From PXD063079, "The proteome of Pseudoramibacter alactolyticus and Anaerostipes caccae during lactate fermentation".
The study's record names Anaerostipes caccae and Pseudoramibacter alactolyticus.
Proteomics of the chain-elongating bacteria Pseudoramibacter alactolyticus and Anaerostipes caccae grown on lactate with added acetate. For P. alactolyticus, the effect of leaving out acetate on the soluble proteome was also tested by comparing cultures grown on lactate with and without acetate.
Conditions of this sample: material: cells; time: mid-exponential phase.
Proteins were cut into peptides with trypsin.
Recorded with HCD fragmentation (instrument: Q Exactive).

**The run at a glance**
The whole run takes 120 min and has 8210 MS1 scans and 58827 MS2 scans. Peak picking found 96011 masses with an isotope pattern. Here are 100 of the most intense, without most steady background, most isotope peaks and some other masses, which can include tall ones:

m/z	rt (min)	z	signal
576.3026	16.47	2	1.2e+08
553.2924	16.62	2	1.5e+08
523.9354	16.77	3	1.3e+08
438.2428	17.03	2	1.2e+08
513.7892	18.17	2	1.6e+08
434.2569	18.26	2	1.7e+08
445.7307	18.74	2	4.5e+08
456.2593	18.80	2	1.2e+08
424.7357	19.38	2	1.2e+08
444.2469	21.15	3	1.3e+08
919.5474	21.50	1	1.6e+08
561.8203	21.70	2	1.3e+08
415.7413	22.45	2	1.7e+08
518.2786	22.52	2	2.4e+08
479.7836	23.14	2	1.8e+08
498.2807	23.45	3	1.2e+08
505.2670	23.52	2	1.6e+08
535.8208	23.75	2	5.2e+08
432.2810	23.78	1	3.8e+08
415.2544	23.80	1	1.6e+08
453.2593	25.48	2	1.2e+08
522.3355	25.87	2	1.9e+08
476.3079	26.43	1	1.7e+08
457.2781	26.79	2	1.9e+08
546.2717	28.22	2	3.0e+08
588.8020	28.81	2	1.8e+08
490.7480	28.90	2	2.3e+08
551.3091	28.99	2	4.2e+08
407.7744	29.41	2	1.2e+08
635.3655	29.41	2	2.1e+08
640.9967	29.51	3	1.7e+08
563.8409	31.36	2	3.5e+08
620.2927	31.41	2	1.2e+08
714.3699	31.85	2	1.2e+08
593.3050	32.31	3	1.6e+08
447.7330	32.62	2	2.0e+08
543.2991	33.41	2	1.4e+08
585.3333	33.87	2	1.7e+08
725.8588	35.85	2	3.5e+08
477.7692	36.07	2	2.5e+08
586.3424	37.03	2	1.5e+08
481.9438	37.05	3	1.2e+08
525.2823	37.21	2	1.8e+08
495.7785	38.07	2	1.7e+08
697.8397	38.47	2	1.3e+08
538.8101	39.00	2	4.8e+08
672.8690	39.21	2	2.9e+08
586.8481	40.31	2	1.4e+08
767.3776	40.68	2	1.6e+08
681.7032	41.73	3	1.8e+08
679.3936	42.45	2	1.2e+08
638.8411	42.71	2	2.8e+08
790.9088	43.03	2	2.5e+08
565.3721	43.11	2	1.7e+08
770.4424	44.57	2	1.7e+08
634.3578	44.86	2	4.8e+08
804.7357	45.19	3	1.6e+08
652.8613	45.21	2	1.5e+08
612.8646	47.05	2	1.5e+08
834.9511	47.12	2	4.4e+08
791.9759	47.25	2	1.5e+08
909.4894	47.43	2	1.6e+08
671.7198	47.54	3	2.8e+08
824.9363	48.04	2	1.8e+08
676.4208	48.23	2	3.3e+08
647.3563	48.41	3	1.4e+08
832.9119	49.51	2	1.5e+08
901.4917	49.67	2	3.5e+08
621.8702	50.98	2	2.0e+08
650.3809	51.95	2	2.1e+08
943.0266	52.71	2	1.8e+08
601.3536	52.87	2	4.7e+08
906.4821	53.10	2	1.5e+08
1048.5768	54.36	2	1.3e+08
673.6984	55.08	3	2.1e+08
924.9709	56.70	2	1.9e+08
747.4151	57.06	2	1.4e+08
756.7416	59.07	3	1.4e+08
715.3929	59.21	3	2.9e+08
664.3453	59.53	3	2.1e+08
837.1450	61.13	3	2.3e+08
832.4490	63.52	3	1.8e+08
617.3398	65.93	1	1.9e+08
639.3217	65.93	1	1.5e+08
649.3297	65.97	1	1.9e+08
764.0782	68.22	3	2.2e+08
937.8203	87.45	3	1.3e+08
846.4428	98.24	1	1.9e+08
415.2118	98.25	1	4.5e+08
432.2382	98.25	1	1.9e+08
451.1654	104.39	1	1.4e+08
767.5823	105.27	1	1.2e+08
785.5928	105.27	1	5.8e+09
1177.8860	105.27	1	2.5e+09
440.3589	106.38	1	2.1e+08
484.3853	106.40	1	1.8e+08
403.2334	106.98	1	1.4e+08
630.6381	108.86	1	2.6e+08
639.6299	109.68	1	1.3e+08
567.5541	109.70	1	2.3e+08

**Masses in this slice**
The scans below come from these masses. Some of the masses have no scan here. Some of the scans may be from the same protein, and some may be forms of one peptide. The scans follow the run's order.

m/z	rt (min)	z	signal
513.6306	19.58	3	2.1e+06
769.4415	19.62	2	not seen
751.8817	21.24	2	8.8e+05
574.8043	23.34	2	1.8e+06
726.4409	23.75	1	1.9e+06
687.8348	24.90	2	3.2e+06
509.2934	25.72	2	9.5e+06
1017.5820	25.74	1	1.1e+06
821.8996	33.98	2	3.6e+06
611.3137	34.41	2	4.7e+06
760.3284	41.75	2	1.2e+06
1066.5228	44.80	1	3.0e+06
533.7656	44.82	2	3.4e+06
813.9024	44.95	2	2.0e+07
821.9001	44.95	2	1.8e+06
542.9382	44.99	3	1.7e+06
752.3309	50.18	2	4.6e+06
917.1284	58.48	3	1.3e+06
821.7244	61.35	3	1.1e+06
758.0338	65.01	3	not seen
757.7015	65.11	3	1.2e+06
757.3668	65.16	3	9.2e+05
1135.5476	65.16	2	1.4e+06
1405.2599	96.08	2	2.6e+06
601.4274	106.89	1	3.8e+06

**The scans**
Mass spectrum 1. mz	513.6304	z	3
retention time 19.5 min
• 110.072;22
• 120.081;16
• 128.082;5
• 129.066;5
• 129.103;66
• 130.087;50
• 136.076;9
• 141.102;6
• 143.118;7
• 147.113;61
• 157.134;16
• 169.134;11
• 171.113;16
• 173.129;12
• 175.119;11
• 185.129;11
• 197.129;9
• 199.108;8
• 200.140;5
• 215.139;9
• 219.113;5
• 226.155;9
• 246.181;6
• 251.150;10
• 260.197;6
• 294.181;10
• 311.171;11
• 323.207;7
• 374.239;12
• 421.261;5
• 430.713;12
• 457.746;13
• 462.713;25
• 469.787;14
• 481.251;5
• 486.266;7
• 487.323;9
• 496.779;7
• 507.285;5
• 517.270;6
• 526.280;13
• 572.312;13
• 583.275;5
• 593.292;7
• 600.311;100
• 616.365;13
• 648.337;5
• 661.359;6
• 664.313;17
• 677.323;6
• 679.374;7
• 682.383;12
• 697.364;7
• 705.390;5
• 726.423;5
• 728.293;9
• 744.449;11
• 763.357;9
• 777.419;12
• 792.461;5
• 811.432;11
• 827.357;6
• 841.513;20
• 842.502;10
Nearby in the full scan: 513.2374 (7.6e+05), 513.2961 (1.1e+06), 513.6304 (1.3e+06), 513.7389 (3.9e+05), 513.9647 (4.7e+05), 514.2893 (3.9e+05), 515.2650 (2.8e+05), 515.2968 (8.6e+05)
Peptide candidates:
- SLRENPPKEIGGLK selected as M+1	99%
Fragment ions: 129.103 y1-H2O+; 130.087 y1-NH3+; 143.118 internal-IG-CO; 147.113 y1+; 171.113 internal-IG; 173.129 a2+; 226.155 internal-PK; 260.197 y2+; 323.207 internal-PPK; 374.239 y4+; 421.261 y8++; 469.787 y9++; 486.266 b4+; 487.323 y5+; 507.285 precursor-H2O+++; 517.270 b9-H2O++; 526.280 b9++; 572.312 a5+; 583.275 b5-NH3+; 600.311 b5+; 616.365 y6+; 697.364 b6+; 841.513 y8+

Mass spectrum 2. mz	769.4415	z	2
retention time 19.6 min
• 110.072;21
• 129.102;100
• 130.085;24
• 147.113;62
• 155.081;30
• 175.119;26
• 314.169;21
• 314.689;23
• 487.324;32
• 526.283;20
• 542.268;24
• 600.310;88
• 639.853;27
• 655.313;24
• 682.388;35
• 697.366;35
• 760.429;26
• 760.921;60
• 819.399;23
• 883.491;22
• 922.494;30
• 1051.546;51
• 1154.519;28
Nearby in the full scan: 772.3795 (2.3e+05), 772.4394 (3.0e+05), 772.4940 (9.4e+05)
Peptide candidates:
- SLRENPPKEIGGLK	90%
Fragment ions: 129.102 y1-H2O+; 130.085 y1-NH3+; 147.113 y1+; 487.324 y5+; 526.283 b9++; 600.310 b5+; 639.853 b12++; 697.366 b6+; 760.429 precursor-H2O++; 760.921 precursor-NH3++; 922.494 b8+; 1051.546 b9+

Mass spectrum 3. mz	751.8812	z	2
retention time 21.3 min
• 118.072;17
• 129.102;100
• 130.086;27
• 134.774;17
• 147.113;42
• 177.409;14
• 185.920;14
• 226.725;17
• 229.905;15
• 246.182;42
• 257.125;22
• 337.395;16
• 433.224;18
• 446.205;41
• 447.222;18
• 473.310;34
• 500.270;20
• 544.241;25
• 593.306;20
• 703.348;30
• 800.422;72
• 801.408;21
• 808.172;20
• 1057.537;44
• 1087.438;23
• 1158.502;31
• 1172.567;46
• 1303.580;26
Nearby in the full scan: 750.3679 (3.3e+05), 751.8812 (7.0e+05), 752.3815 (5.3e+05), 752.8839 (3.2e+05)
Peptide candidates:
- KAMN[Deamidated]GSLPDDGAVVK	99%
Fragment ions: 129.102 y1-H2O+; 130.086 y1-NH3+; 147.113 y1+; 246.182 y2+; 446.205 b4+; 473.310 y5+; 544.241 b11++; 703.348 b7+; 800.422 y8+; 1057.537 y11+; 1158.502 b12+; 1172.567 y12+

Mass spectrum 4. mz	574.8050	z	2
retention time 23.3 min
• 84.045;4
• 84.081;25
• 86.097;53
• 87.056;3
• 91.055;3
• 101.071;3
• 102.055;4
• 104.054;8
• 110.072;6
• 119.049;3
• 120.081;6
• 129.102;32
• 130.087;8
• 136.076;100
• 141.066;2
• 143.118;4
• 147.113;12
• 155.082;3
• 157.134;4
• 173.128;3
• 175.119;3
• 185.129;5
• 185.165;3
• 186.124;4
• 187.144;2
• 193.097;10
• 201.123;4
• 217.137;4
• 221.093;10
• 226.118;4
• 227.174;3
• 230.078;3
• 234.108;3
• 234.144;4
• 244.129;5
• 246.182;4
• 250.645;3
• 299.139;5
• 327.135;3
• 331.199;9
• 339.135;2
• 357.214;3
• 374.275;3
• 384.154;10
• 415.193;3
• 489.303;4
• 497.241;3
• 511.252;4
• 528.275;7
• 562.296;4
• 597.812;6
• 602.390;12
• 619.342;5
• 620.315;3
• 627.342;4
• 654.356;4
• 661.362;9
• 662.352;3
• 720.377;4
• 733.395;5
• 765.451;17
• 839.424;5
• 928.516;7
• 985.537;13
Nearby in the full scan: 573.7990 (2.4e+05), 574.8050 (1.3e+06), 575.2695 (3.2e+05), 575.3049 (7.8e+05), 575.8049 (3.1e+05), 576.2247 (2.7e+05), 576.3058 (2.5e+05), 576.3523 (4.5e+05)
Peptide candidates:
- YGYYLDKVK	99%
Fragment ions: 84.081 immonium K-NH3; 86.097 immonium L/I; 129.102 y1-H2O+; 130.087 y1-NH3+; 136.076 immonium Y; 147.113 y1+; 193.097 a2+; 221.093 b2+; 244.129 internal-DK; 246.182 y2+; 299.139 internal-YY-CO; 327.135 internal-YY; 357.214 internal-LDK; 374.275 y3+; 384.154 b3+; 489.303 y4+; 497.241 internal-GYYL; 602.390 y5+; 765.451 y6+; 928.516 y7+; 985.537 y8+

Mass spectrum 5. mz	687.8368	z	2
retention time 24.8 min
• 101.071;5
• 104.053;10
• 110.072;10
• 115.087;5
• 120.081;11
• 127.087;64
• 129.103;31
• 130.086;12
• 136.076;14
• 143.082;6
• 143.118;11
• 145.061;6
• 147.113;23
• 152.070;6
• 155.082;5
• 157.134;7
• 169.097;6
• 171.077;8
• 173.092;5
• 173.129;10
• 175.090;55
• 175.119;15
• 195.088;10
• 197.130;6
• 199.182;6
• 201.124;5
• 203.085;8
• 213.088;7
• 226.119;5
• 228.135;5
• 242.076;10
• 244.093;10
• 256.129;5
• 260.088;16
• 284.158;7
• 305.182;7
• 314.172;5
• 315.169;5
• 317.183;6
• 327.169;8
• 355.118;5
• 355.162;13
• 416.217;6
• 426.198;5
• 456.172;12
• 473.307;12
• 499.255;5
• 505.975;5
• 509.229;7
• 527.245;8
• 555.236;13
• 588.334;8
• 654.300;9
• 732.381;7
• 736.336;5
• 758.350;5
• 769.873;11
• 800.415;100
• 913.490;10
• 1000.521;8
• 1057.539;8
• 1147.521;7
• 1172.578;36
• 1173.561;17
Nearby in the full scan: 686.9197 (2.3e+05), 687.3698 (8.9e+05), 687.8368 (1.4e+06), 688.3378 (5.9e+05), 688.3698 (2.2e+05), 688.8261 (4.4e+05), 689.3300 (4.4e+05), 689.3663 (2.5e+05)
Against scan 3, the neutral mass is about 128.09 Da lighter. Recurring here: scan 3's y1+, y5+, y8+, y11+ and y12+.
Peptide candidates:
- AMN[Deamidated]GSLPDDGAVVK	90%
Fragment ions: 104.053 immonium M; 129.103 y1-H2O+; 130.086 y1-NH3+; 147.113 y1+; 175.090 a2+; 203.085 b2+; 228.135 internal-GAV; 242.076 internal-N[Deamidated]GS-H2O; 244.093 internal-DGA; 260.088 internal-N[Deamidated]GS; 456.172 internal-PDDGA; 473.307 y5+; 588.334 y6+; 654.300 b7-H2O+; 800.415 y8+; 913.490 y9+; 1000.521 y10+; 1057.539 y11+; 1172.578 y12+

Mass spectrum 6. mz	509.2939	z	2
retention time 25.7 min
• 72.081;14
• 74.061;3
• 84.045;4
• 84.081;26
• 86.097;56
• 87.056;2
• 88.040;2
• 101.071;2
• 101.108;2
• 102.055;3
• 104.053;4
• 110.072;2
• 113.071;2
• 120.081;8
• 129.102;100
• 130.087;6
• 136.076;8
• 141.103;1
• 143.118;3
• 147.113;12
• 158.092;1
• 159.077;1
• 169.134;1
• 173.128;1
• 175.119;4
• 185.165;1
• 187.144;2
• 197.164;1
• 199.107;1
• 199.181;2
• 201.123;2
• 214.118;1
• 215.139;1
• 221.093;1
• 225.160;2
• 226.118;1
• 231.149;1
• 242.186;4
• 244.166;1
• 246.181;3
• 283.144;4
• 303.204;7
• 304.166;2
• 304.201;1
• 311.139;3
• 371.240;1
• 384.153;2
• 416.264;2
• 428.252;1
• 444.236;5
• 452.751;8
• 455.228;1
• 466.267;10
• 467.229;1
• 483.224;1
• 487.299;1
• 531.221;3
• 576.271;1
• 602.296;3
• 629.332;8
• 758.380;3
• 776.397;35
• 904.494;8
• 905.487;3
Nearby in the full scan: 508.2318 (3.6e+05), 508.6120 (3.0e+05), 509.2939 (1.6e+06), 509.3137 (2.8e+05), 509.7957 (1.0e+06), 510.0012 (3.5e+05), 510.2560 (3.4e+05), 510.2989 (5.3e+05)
Peptide candidates:
- IKFYYGVK	99%
Fragment ions: 72.081 immonium V; 84.081 immonium K-NH3; 86.097 immonium L/I; 101.108 immonium K; 120.081 immonium F; 129.102 y1-H2O+; 130.087 y1-NH3+; 136.076 immonium Y; 147.113 y1+; 221.093 internal-YG; 225.160 b2-NH3+; 242.186 b2+; 246.181 y2+; 283.144 internal-FY-CO; 303.204 y3+; 311.139 internal-FY; 444.236 y7-NH3++; 452.751 y7++; 466.267 y4+; 483.224 internal-YYGV; 531.221 internal-FYYG; 602.296 internal-KFYY; 629.332 y5+; 776.397 y6+; 904.494 y7+

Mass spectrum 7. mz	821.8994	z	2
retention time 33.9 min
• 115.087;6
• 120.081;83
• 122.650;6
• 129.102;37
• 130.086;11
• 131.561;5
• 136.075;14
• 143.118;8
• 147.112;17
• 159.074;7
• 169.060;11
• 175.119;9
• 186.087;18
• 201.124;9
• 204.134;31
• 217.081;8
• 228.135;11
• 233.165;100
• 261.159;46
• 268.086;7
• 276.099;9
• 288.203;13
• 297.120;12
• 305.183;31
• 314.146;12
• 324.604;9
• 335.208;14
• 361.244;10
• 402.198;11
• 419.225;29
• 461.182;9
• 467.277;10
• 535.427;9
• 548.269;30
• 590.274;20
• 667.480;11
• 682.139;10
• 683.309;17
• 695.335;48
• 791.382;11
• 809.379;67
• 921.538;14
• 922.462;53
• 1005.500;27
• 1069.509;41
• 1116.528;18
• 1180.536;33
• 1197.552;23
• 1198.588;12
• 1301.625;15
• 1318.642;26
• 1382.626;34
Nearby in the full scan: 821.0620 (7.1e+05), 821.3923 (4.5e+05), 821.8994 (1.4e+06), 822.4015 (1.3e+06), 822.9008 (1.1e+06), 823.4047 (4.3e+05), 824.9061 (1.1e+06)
Peptide candidates:
- FIGQQM[Oxidation]LNFENTGK	99%
Fragment ions: 120.081 immonium F; 129.102 y1-H2O+; 130.086 y1-NH3+; 147.112 y1+; 186.087 internal-GQ; 204.134 y2+; 228.135 internal-LN; 233.165 a2+; 261.159 b2+; 276.099 internal-QM[Oxidation]; 305.183 y3+; 314.146 internal-GQQ; 402.198 y4-NH3+; 419.225 y4+; 461.182 internal-GQQM[Oxidation]; 548.269 y5+; 590.274 y10-H2O++; 683.309 y12-NH3++; 695.335 y6+; 809.379 y7+; 922.462 y8+; 1005.500 y9-CH4SO+; 1069.509 y9+; 1180.536 y10-NH3+; 1197.552 y10+; 1318.642 y12-CH4SO+; 1382.626 y12+

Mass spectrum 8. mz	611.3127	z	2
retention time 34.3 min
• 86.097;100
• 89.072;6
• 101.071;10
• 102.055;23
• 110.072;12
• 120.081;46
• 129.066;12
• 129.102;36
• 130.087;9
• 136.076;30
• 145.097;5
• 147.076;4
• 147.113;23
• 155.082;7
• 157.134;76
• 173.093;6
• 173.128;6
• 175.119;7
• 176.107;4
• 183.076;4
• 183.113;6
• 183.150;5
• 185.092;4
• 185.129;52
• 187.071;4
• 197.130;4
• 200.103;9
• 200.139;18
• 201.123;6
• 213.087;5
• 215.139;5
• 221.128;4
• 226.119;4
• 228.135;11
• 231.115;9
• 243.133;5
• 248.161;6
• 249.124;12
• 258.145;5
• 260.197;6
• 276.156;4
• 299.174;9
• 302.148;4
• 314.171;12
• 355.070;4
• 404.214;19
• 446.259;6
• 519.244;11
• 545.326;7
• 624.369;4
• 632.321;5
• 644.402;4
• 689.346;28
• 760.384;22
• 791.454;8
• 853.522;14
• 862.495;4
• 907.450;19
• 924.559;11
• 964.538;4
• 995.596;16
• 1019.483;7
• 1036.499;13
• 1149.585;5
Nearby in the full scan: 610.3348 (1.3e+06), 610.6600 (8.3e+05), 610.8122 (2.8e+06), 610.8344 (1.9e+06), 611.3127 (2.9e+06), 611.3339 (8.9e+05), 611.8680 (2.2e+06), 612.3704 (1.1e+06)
Peptide candidates:
- ALEFAGLDGAEK selected as M+1	99%
Fragment ions: 86.097 immonium L/I; 101.071 internal-AG-CO; 102.055 immonium E; 120.081 immonium F; 129.066 internal-AG; 129.102 y1-H2O+; 130.087 y1-NH3+; 147.113 y1+; 157.134 a2+; 185.129 b2+; 215.139 internal-LE-CO; 243.133 internal-LE; 258.145 y2-H2O+; 276.156 y2+; 314.171 b3+; 404.214 y4+; 519.244 y5+; 632.321 y6+; 689.346 y7+; 760.384 y8+; 907.450 y9+; 1036.499 y10+; 1149.585 y11+

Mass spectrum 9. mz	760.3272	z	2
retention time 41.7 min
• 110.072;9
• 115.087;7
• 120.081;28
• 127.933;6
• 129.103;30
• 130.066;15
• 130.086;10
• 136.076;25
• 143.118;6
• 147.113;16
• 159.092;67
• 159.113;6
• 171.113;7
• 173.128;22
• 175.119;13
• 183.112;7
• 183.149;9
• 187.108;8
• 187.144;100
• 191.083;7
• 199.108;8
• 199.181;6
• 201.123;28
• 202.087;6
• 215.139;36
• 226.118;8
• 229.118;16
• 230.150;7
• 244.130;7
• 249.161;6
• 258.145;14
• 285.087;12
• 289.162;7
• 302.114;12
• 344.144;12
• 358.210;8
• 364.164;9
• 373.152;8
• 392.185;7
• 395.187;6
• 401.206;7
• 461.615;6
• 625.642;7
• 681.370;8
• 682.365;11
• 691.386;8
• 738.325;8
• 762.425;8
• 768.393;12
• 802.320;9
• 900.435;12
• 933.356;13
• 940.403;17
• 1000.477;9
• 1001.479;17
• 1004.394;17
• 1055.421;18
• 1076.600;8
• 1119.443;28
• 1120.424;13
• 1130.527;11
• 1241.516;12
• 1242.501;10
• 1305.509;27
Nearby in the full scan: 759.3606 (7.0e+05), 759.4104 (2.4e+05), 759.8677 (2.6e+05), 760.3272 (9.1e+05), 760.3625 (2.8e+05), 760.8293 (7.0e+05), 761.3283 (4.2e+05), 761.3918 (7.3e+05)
Peptide candidates:
- TLWDAMTDM[Oxidation]YEK	90%
- TLWDAM[Oxidation]TDMYEK	5%
Same sequence; the site is what is uncertain.
Fragment ions (first sequence): 129.103 y1-H2O+; 130.086 y1-NH3+; 136.076 immonium Y; 147.113 y1+; 159.092 immonium W; 187.144 a2+; 215.139 b2+; 258.145 y2-H2O+; 373.152 internal-WDA; 738.325 y6-CH4SO+; 802.320 y6+; 933.356 y7+; 940.403 y8-CH4SO+; 1004.394 y8+; 1119.443 y9+; 1241.516 y10-CH4SO+; 1305.509 y10+

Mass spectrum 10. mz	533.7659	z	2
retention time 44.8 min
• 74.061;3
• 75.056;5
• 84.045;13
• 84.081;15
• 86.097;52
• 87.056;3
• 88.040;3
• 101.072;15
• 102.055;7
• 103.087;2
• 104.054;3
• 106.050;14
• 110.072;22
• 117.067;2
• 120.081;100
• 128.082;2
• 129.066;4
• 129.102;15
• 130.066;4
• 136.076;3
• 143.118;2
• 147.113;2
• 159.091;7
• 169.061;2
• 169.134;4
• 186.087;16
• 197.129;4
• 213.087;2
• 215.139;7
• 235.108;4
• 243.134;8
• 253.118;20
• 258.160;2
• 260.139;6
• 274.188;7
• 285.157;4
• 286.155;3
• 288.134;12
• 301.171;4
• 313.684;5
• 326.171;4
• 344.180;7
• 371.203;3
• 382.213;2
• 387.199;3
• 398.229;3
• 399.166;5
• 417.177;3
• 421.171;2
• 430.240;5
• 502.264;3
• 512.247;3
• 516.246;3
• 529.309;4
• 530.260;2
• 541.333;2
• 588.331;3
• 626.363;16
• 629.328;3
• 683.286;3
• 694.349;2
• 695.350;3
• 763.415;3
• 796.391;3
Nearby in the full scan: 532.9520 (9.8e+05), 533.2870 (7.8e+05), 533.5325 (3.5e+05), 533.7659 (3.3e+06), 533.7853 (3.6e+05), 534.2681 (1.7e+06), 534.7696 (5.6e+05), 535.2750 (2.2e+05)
Peptide candidates:
- IETWVGQFS	99%
Fragment ions: 74.061 immonium T; 84.045 immonium E-H2O; 86.097 immonium L/I; 88.040 y1-H2O+; 101.072 immonium Q; 102.055 immonium E; 106.050 y1+; 120.081 immonium F; 159.091 immonium W; 186.087 internal-GQ; 215.139 a2+; 235.108 y2-H2O+; 243.134 b2+; 253.118 y2+; 258.160 internal-WV-CO; 260.139 internal-TW-CO; 285.157 internal-VGQ; 286.155 internal-WV; 288.134 internal-TW; 326.171 b3-H2O+; 344.180 b3+; 387.199 internal-TWV; 399.166 internal-ETW-H2O; 417.177 internal-ETW; 421.171 y4-NH3+; 502.264 a4+; 512.247 b4-H2O+; 516.246 internal-ETWV; 530.260 b4+; 629.328 b5+; 796.391 b7-H2O+

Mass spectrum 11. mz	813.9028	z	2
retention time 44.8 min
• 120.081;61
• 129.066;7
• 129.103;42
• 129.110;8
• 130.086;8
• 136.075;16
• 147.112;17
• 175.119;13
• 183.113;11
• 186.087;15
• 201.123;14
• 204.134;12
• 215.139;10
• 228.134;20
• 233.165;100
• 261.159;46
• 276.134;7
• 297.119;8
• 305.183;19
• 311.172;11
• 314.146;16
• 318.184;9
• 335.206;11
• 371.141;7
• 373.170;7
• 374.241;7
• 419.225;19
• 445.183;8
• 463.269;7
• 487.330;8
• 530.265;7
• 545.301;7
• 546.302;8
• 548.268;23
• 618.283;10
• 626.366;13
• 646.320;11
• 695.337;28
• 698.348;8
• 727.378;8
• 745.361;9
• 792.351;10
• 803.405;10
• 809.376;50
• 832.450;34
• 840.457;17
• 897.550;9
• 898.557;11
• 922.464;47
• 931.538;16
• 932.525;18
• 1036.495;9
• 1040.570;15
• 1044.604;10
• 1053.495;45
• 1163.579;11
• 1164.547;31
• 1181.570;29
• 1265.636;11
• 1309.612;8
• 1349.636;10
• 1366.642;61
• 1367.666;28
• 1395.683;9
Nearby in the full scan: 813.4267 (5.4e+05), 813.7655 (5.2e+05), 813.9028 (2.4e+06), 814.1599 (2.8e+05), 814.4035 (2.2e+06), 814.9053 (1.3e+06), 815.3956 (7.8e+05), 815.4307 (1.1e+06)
Against scan 7, the neutral mass is about 15.99 Da lighter. Shared peaks include scan 7's y1+, y2+, y3+, y4+, y5+, y6+, y7+ and y8+. Shifted by that mass: scan 7's y9+ to 1053.495, y10+ to 1181.570, y12+ to 1366.642.
Peptide candidates:
- FIGQQMLNFENTGK	99%
Fragment ions: 120.081 immonium F; 129.103 y1-H2O+; 130.086 y1-NH3+; 147.112 y1+; 186.087 internal-GQ; 204.134 y2+; 228.134 internal-LN; 233.165 a2+; 261.159 b2+; 305.183 y3+; 314.146 internal-GQQ; 318.184 b3+; 419.225 y4+; 445.183 internal-GQQM; 530.265 y5-H2O+; 548.268 y5+; 695.337 y6+; 792.351 y7-NH3+; 809.376 y7+; 922.464 y8+; 1053.495 y9+; 1164.547 y10-NH3+; 1181.570 y10+; 1309.612 y11+; 1366.642 y12+

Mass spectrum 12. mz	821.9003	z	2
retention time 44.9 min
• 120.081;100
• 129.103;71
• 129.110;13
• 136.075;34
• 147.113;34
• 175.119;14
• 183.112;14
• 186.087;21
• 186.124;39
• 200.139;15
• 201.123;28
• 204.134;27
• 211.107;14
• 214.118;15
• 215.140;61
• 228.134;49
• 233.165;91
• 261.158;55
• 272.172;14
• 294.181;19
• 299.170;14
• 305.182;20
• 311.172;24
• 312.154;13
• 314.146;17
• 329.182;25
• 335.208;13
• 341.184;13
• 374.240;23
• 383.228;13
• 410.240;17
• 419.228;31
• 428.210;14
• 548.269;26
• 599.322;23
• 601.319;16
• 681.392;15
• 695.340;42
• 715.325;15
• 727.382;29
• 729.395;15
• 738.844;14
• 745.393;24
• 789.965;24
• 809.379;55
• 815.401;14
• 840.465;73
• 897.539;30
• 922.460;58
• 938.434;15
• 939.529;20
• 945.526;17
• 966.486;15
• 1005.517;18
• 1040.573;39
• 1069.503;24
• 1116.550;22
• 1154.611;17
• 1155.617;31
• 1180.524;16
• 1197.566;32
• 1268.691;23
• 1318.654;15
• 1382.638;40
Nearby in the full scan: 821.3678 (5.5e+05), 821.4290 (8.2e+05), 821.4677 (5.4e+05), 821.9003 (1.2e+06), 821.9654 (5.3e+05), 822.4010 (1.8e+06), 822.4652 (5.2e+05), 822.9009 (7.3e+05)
The same precursor as scan 7, but 11 min later. The peaks in common include that scan's y4+, y5+, y6+, y7+, y8+, y9+, y10+ and y12+.
Peptide candidates:
- FIGQQM[Oxidation]LNFENTGK	99%
Fragment ions: 120.081 immonium F; 129.103 y1-H2O+; 147.113 y1+; 186.124 y2-H2O+; 204.134 y2+; 233.165 a2+; 261.158 b2+; 299.170 internal-IGQ; 305.182 y3+; 314.146 internal-GQQ; 419.228 y4+; 548.269 y5+; 695.340 y6+; 809.379 y7+; 922.460 y8+; 1069.503 y9+; 1180.524 y10-NH3+; 1197.566 y10+; 1382.638 y12+

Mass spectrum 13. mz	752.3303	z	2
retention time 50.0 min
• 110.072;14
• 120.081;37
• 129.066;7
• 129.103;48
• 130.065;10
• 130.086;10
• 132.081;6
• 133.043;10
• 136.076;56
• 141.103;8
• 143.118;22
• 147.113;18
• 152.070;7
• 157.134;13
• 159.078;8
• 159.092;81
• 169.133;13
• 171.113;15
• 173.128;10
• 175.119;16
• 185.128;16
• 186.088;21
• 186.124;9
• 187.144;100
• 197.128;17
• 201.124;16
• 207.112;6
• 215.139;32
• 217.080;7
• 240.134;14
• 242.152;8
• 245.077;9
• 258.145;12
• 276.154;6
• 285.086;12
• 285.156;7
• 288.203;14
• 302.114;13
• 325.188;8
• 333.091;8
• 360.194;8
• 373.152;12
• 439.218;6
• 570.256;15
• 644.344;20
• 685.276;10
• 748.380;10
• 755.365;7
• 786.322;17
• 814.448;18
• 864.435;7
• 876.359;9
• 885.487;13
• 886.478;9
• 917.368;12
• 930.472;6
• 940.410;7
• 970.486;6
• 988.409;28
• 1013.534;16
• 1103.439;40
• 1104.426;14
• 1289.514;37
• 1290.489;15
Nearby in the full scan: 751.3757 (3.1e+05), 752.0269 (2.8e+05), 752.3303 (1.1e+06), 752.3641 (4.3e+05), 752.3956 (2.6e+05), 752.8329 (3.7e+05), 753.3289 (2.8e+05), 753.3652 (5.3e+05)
Compared with scan 9, this peptide measures about 15.99 Da lighter. Recurring here: scan 9's b2+ and y1+. Shifted by that mass: scan 9's y6+ to 786.322, y7+ to 917.368, y8+ to 988.409, y9+ to 1103.439, y10+ to 1289.514.
Peptide candidates:
- TLWDAMTDMYEK	99%
Fragment ions: 129.103 y1-H2O+; 130.086 y1-NH3+; 136.076 immonium Y; 147.113 y1+; 159.092 immonium W; 187.144 a2+; 197.128 b2-H2O+; 215.139 b2+; 217.080 internal-TD; 258.145 y2-H2O+; 276.154 y2+; 302.114 internal-WD; 373.152 internal-WDA; 439.218 y3+; 570.256 y4+; 685.276 y5+; 786.322 y6+; 917.368 y7+; 988.409 y8+; 1103.439 y9+; 1289.514 y10+

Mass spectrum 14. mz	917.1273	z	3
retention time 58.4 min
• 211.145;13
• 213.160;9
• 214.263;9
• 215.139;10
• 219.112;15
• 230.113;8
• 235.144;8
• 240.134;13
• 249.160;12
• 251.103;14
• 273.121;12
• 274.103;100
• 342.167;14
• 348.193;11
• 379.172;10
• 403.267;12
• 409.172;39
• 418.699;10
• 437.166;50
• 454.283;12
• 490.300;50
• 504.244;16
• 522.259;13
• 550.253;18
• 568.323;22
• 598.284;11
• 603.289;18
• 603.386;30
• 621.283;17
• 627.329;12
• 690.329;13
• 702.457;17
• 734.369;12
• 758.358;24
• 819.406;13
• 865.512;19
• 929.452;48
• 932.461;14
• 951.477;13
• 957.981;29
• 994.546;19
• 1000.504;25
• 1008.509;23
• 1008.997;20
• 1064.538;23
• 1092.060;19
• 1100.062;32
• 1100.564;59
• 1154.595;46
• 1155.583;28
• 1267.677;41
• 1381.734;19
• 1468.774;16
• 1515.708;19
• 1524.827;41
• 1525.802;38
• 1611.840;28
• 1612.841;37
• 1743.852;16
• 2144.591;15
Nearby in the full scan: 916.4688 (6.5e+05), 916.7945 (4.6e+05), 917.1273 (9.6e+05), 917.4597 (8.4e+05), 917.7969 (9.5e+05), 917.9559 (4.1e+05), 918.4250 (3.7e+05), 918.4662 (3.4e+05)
Peptide candidates:
- TGDYIALTGNMSGSLLC[Carbamidomethyl]EYVLSQKK selected as M+1	90%
- TGDYIALTGN[Deamidated]MSGSLLC[Carbamidomethyl]EYVLSQKK	10%
A deamidated peptide is hard to tell from a heavier isotope of the unmodified one.
Fragment ions (first sequence): 213.160 internal-VL; 215.139 internal-LT; 273.121 internal-TGN; 274.103 b3+; 348.193 internal-YIA; 403.267 y3+; 409.172 a4+; 437.166 b4+; 490.300 y4+; 522.259 a5+; 550.253 b5+; 603.289 b6-H2O+; 603.386 y5+; 621.283 b6+; 702.457 y6+; 734.369 b7+; 865.512 y7+; 994.546 y8+; 1064.538 y19++; 1100.062 y20++; 1100.564 y20++ isotope; 1154.595 y9+; 1267.677 y10+; 1524.827 y13+; 1611.840 y14+; 1612.841 y14+ isotope

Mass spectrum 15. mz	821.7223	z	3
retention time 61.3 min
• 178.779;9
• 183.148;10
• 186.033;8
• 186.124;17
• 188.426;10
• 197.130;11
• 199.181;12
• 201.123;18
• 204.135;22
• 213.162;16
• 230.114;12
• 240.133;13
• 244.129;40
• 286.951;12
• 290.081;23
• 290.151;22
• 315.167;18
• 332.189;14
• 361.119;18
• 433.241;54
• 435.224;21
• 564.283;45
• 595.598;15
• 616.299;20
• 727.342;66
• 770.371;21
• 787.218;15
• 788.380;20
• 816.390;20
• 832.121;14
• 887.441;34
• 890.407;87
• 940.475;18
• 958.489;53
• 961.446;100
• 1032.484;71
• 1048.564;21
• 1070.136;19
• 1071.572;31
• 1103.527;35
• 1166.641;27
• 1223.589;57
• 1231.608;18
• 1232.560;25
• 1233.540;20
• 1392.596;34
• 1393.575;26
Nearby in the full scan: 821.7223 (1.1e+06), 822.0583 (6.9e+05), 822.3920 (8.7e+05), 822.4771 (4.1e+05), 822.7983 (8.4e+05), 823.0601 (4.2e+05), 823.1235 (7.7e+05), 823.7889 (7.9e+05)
Peptide candidates:
- DKDAVSATVALC[Carbamidomethyl]EAAAYYMTQGK	99%
Fragment ions: 186.124 y2-H2O+; 201.123 internal-TV; 204.135 y2+; 230.114 internal-TQ; 244.129 b2+; 290.081 internal-C[Carbamidomethyl]E; 315.167 y3-NH3+; 332.189 y3+; 361.119 internal-C[Carbamidomethyl]EA; 433.241 y4+; 435.224 b9-H2O++; 564.283 y5+; 616.299 b6+; 727.342 y6+; 770.371 b8-H2O+; 788.380 b8+; 887.441 b9+; 890.407 y7+; 940.475 b10-H2O+; 958.489 b10+; 961.446 y8+; 1032.484 y9+; 1071.572 b11+; 1103.527 y10+; 1231.608 b12+; 1232.560 y11+; 1392.596 y12+

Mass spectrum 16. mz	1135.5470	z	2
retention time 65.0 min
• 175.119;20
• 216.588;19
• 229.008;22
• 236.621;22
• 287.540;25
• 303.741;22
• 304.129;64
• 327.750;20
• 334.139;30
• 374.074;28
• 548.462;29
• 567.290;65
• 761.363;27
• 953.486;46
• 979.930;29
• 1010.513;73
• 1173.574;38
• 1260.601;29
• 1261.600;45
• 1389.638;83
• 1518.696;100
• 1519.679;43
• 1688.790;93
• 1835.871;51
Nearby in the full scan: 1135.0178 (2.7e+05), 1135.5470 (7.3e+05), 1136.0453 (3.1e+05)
Peptide candidates:
- GTYLFGLEESYGC[Carbamidomethyl]LIGTYAR	90%
Fragment ions: 175.119 y1+; 304.129 b3-H2O+; 567.290 y5+; 953.486 y8+; 1010.513 y9+; 1173.574 y10+; 1389.638 y12+; 1518.696 y13+; 1688.790 y15+; 1835.871 y16+

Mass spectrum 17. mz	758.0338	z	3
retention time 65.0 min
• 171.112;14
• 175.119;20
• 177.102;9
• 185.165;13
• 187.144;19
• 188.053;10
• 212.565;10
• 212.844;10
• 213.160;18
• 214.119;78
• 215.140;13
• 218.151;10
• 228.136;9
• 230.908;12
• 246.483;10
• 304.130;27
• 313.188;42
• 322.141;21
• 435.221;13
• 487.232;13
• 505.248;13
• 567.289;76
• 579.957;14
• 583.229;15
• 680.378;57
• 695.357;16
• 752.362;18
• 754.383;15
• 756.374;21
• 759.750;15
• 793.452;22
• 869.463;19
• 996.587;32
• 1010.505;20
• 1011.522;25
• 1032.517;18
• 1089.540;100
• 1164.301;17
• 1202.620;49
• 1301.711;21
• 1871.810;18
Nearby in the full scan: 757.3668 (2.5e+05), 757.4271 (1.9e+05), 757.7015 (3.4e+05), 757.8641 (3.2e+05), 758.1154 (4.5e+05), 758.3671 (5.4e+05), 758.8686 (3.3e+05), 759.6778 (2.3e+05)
Peptide candidates:
- GTYLFGLEESYGC[Carbamidomethyl]LIGTYAR selected as M+2	90%
Fragment ions: 175.119 y1+; 304.130 b3-H2O+; 322.141 b3+; 435.221 b4+; 567.289 y5+; 680.378 y6+; 793.452 y7+; 1010.505 y9+

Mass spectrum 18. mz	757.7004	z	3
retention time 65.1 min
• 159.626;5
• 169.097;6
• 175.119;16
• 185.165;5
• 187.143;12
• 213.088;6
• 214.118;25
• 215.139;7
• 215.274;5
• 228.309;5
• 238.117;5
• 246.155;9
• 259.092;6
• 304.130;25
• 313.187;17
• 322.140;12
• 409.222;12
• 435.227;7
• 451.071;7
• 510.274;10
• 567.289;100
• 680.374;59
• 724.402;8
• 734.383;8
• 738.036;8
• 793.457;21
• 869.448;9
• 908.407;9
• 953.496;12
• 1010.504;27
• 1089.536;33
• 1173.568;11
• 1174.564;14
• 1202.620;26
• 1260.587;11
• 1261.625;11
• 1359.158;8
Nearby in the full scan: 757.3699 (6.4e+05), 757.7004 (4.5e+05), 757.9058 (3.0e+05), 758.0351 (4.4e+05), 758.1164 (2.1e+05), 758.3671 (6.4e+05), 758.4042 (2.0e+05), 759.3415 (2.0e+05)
Peptide candidates:
- GTYLFGLEESYGC[Carbamidomethyl]LIGTYAR selected as M+1	99%
Fragment ions: 175.119 y1+; 246.155 y2+; 259.092 internal-EE; 304.130 b3-H2O+; 322.140 b3+; 409.222 y3+; 435.227 b4+; 510.274 y4+; 567.289 y5+; 680.374 y6+; 734.383 b7-H2O+; 793.457 y7+; 953.496 y8+; 1010.504 y9+; 1173.568 y10+; 1174.564 y10+ isotope; 1260.587 b11+

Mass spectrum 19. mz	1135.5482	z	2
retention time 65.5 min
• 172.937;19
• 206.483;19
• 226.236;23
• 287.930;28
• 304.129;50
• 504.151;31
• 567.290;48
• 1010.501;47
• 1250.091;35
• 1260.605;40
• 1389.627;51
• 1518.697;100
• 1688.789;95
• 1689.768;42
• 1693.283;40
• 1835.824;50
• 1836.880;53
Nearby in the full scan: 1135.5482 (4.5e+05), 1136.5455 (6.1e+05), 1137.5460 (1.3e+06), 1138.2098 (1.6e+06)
The same precursor as scan 16 and at about the same time. The peaks in common include that scan's y5+, y12+, y13+ and y15+.
Peptide candidates:
- GTYLFGLEESYGC[Carbamidomethyl]LIGTYAR	90%
Fragment ions: 304.129 b3-H2O+; 567.290 y5+; 1010.501 b9+; 1260.605 y11+; 1389.627 y12+; 1518.697 y13+; 1688.789 y15+

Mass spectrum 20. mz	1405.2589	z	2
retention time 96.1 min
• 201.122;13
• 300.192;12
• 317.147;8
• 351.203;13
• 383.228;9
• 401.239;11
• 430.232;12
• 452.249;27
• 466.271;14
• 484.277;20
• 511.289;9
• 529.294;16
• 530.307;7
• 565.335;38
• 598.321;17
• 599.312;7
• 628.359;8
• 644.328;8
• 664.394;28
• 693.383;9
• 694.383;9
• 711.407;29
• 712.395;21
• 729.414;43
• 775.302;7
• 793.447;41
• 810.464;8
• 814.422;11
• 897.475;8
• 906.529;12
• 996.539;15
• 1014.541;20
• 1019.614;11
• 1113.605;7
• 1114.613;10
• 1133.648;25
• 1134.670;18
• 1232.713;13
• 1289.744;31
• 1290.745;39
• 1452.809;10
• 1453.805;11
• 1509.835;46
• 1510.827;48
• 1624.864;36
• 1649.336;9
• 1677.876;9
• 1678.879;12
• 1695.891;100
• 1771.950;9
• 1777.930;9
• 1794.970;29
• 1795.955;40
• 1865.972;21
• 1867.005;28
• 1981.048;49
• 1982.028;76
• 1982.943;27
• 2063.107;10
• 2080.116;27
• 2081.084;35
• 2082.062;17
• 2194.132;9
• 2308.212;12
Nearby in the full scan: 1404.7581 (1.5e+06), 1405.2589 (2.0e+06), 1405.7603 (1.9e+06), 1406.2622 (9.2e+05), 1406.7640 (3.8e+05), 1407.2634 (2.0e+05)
Peptide candidates:
- SIVTTNLVDAVADGYGVNLIEVLTGFK selected as M+1	99%
Fragment ions: 201.122 b2+; 300.192 b3+; 317.147 internal-TTN; 351.203 y3+; 383.228 b4-H2O+; 401.239 b4+; 430.232 internal-TTNL; 452.249 y4+; 484.277 b5-H2O+; 565.335 y5+; 598.321 b6-H2O+; 599.312 b6-NH3+; 664.394 y6+; 711.407 b7-H2O+; 712.395 b7-NH3+; 729.414 b7+; 793.447 y7+; 810.464 b8-H2O+; 906.529 y8+; 996.539 b10-H2O+; 1014.541 b10+; 1019.614 y9+; 1113.605 b11+; 1114.613 b11+ isotope; 1133.648 y10+; 1232.713 y11+; 1289.744 y12+; 1290.745 y12+ isotope; 1452.809 y13+; 1453.805 y13+ isotope; 1509.835 y14+; 1510.827 y14+ isotope; 1624.864 y15+; 1677.876 y16-H2O+; 1678.879 y16-NH3+; 1695.891 y16+; 1777.930 y17-NH3+; 1794.970 y17+; 1865.972 y18+; 1981.048 y19+; 2063.107 y20-NH3+; 2080.116 y20+

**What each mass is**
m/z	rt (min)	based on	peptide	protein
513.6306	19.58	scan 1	SLRENPPKEIGGLK selected as M+1	Phosphoglucomutase (B0MH89)
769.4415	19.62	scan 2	SLRENPPKEIGGLK	Phosphoglucomutase (B0MH89)
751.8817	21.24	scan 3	KAMN[Deamidated]GSLPDDGAVVK	Phosphoglucomutase (B0MH89)
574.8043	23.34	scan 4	YGYYLDKVK	Phosphoglucomutase (B0MH89)
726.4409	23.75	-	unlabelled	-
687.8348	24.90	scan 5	AMN[Deamidated]GSLPDDGAVVK	Phosphoglucomutase (B0MH89)
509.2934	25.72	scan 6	IKFYYGVK	Phosphoglucomutase (B0MH89)
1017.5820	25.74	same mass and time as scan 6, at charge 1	IKFYYGVK	Phosphoglucomutase (B0MH89)
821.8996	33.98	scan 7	FIGQQM[Oxidation]LNFENTGK	Phosphoglucomutase (B0MH89)
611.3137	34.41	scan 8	ALEFAGLDGAEK selected as M+1	Phosphoglucomutase (B0MH89)
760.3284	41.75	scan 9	TLWDAMTDM[Oxidation]YEK (site uncertain)	Phosphoglucomutase (B0MH89)
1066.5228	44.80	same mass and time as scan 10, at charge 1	IETWVGQFS	Phosphoglucomutase (B0MH89)
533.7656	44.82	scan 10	IETWVGQFS	Phosphoglucomutase (B0MH89)
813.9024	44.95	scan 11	FIGQQMLNFENTGK	Phosphoglucomutase (B0MH89)
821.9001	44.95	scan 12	FIGQQM[Oxidation]LNFENTGK	Phosphoglucomutase (B0MH89)
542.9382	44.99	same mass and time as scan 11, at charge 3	FIGQQMLNFENTGK	Phosphoglucomutase (B0MH89)
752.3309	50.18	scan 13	TLWDAMTDMYEK	Phosphoglucomutase (B0MH89)
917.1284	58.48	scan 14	TGDYIALTGNMSGSLLC[Carbamidomethyl]EYVLSQKK selected as M+1	Phosphoglucomutase (B0MH89)
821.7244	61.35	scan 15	DKDAVSATVALC[Carbamidomethyl]EAAAYYMTQGK	Phosphoglucomutase (B0MH89)
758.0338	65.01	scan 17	GTYLFGLEESYGC[Carbamidomethyl]LIGTYAR selected as M+2	Phosphoglucomutase (B0MH89)
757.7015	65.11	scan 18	GTYLFGLEESYGC[Carbamidomethyl]LIGTYAR selected as M+1	Phosphoglucomutase (B0MH89)
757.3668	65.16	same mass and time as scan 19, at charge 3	GTYLFGLEESYGC[Carbamidomethyl]LIGTYAR	Phosphoglucomutase (B0MH89)
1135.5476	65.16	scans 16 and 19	GTYLFGLEESYGC[Carbamidomethyl]LIGTYAR	Phosphoglucomutase (B0MH89)
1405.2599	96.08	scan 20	SIVTTNLVDAVADGYGVNLIEVLTGFK selected as M+1	Phosphoglucomutase (B0MH89)
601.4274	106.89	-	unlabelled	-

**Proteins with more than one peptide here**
- Scans 1, 2, 3, 4, 5, 6, 7, 8, 9, 10, 11, 12, 13, 14, 15, 16, 17, 18, 19 and 20: 13 peptides of Phosphoglucomutase (ANACAC_02851, B0MH89, Anaerostipes caccae). These scans cover residues 318-473, 480-493, 545-552 and 566-574 of its 574 residues.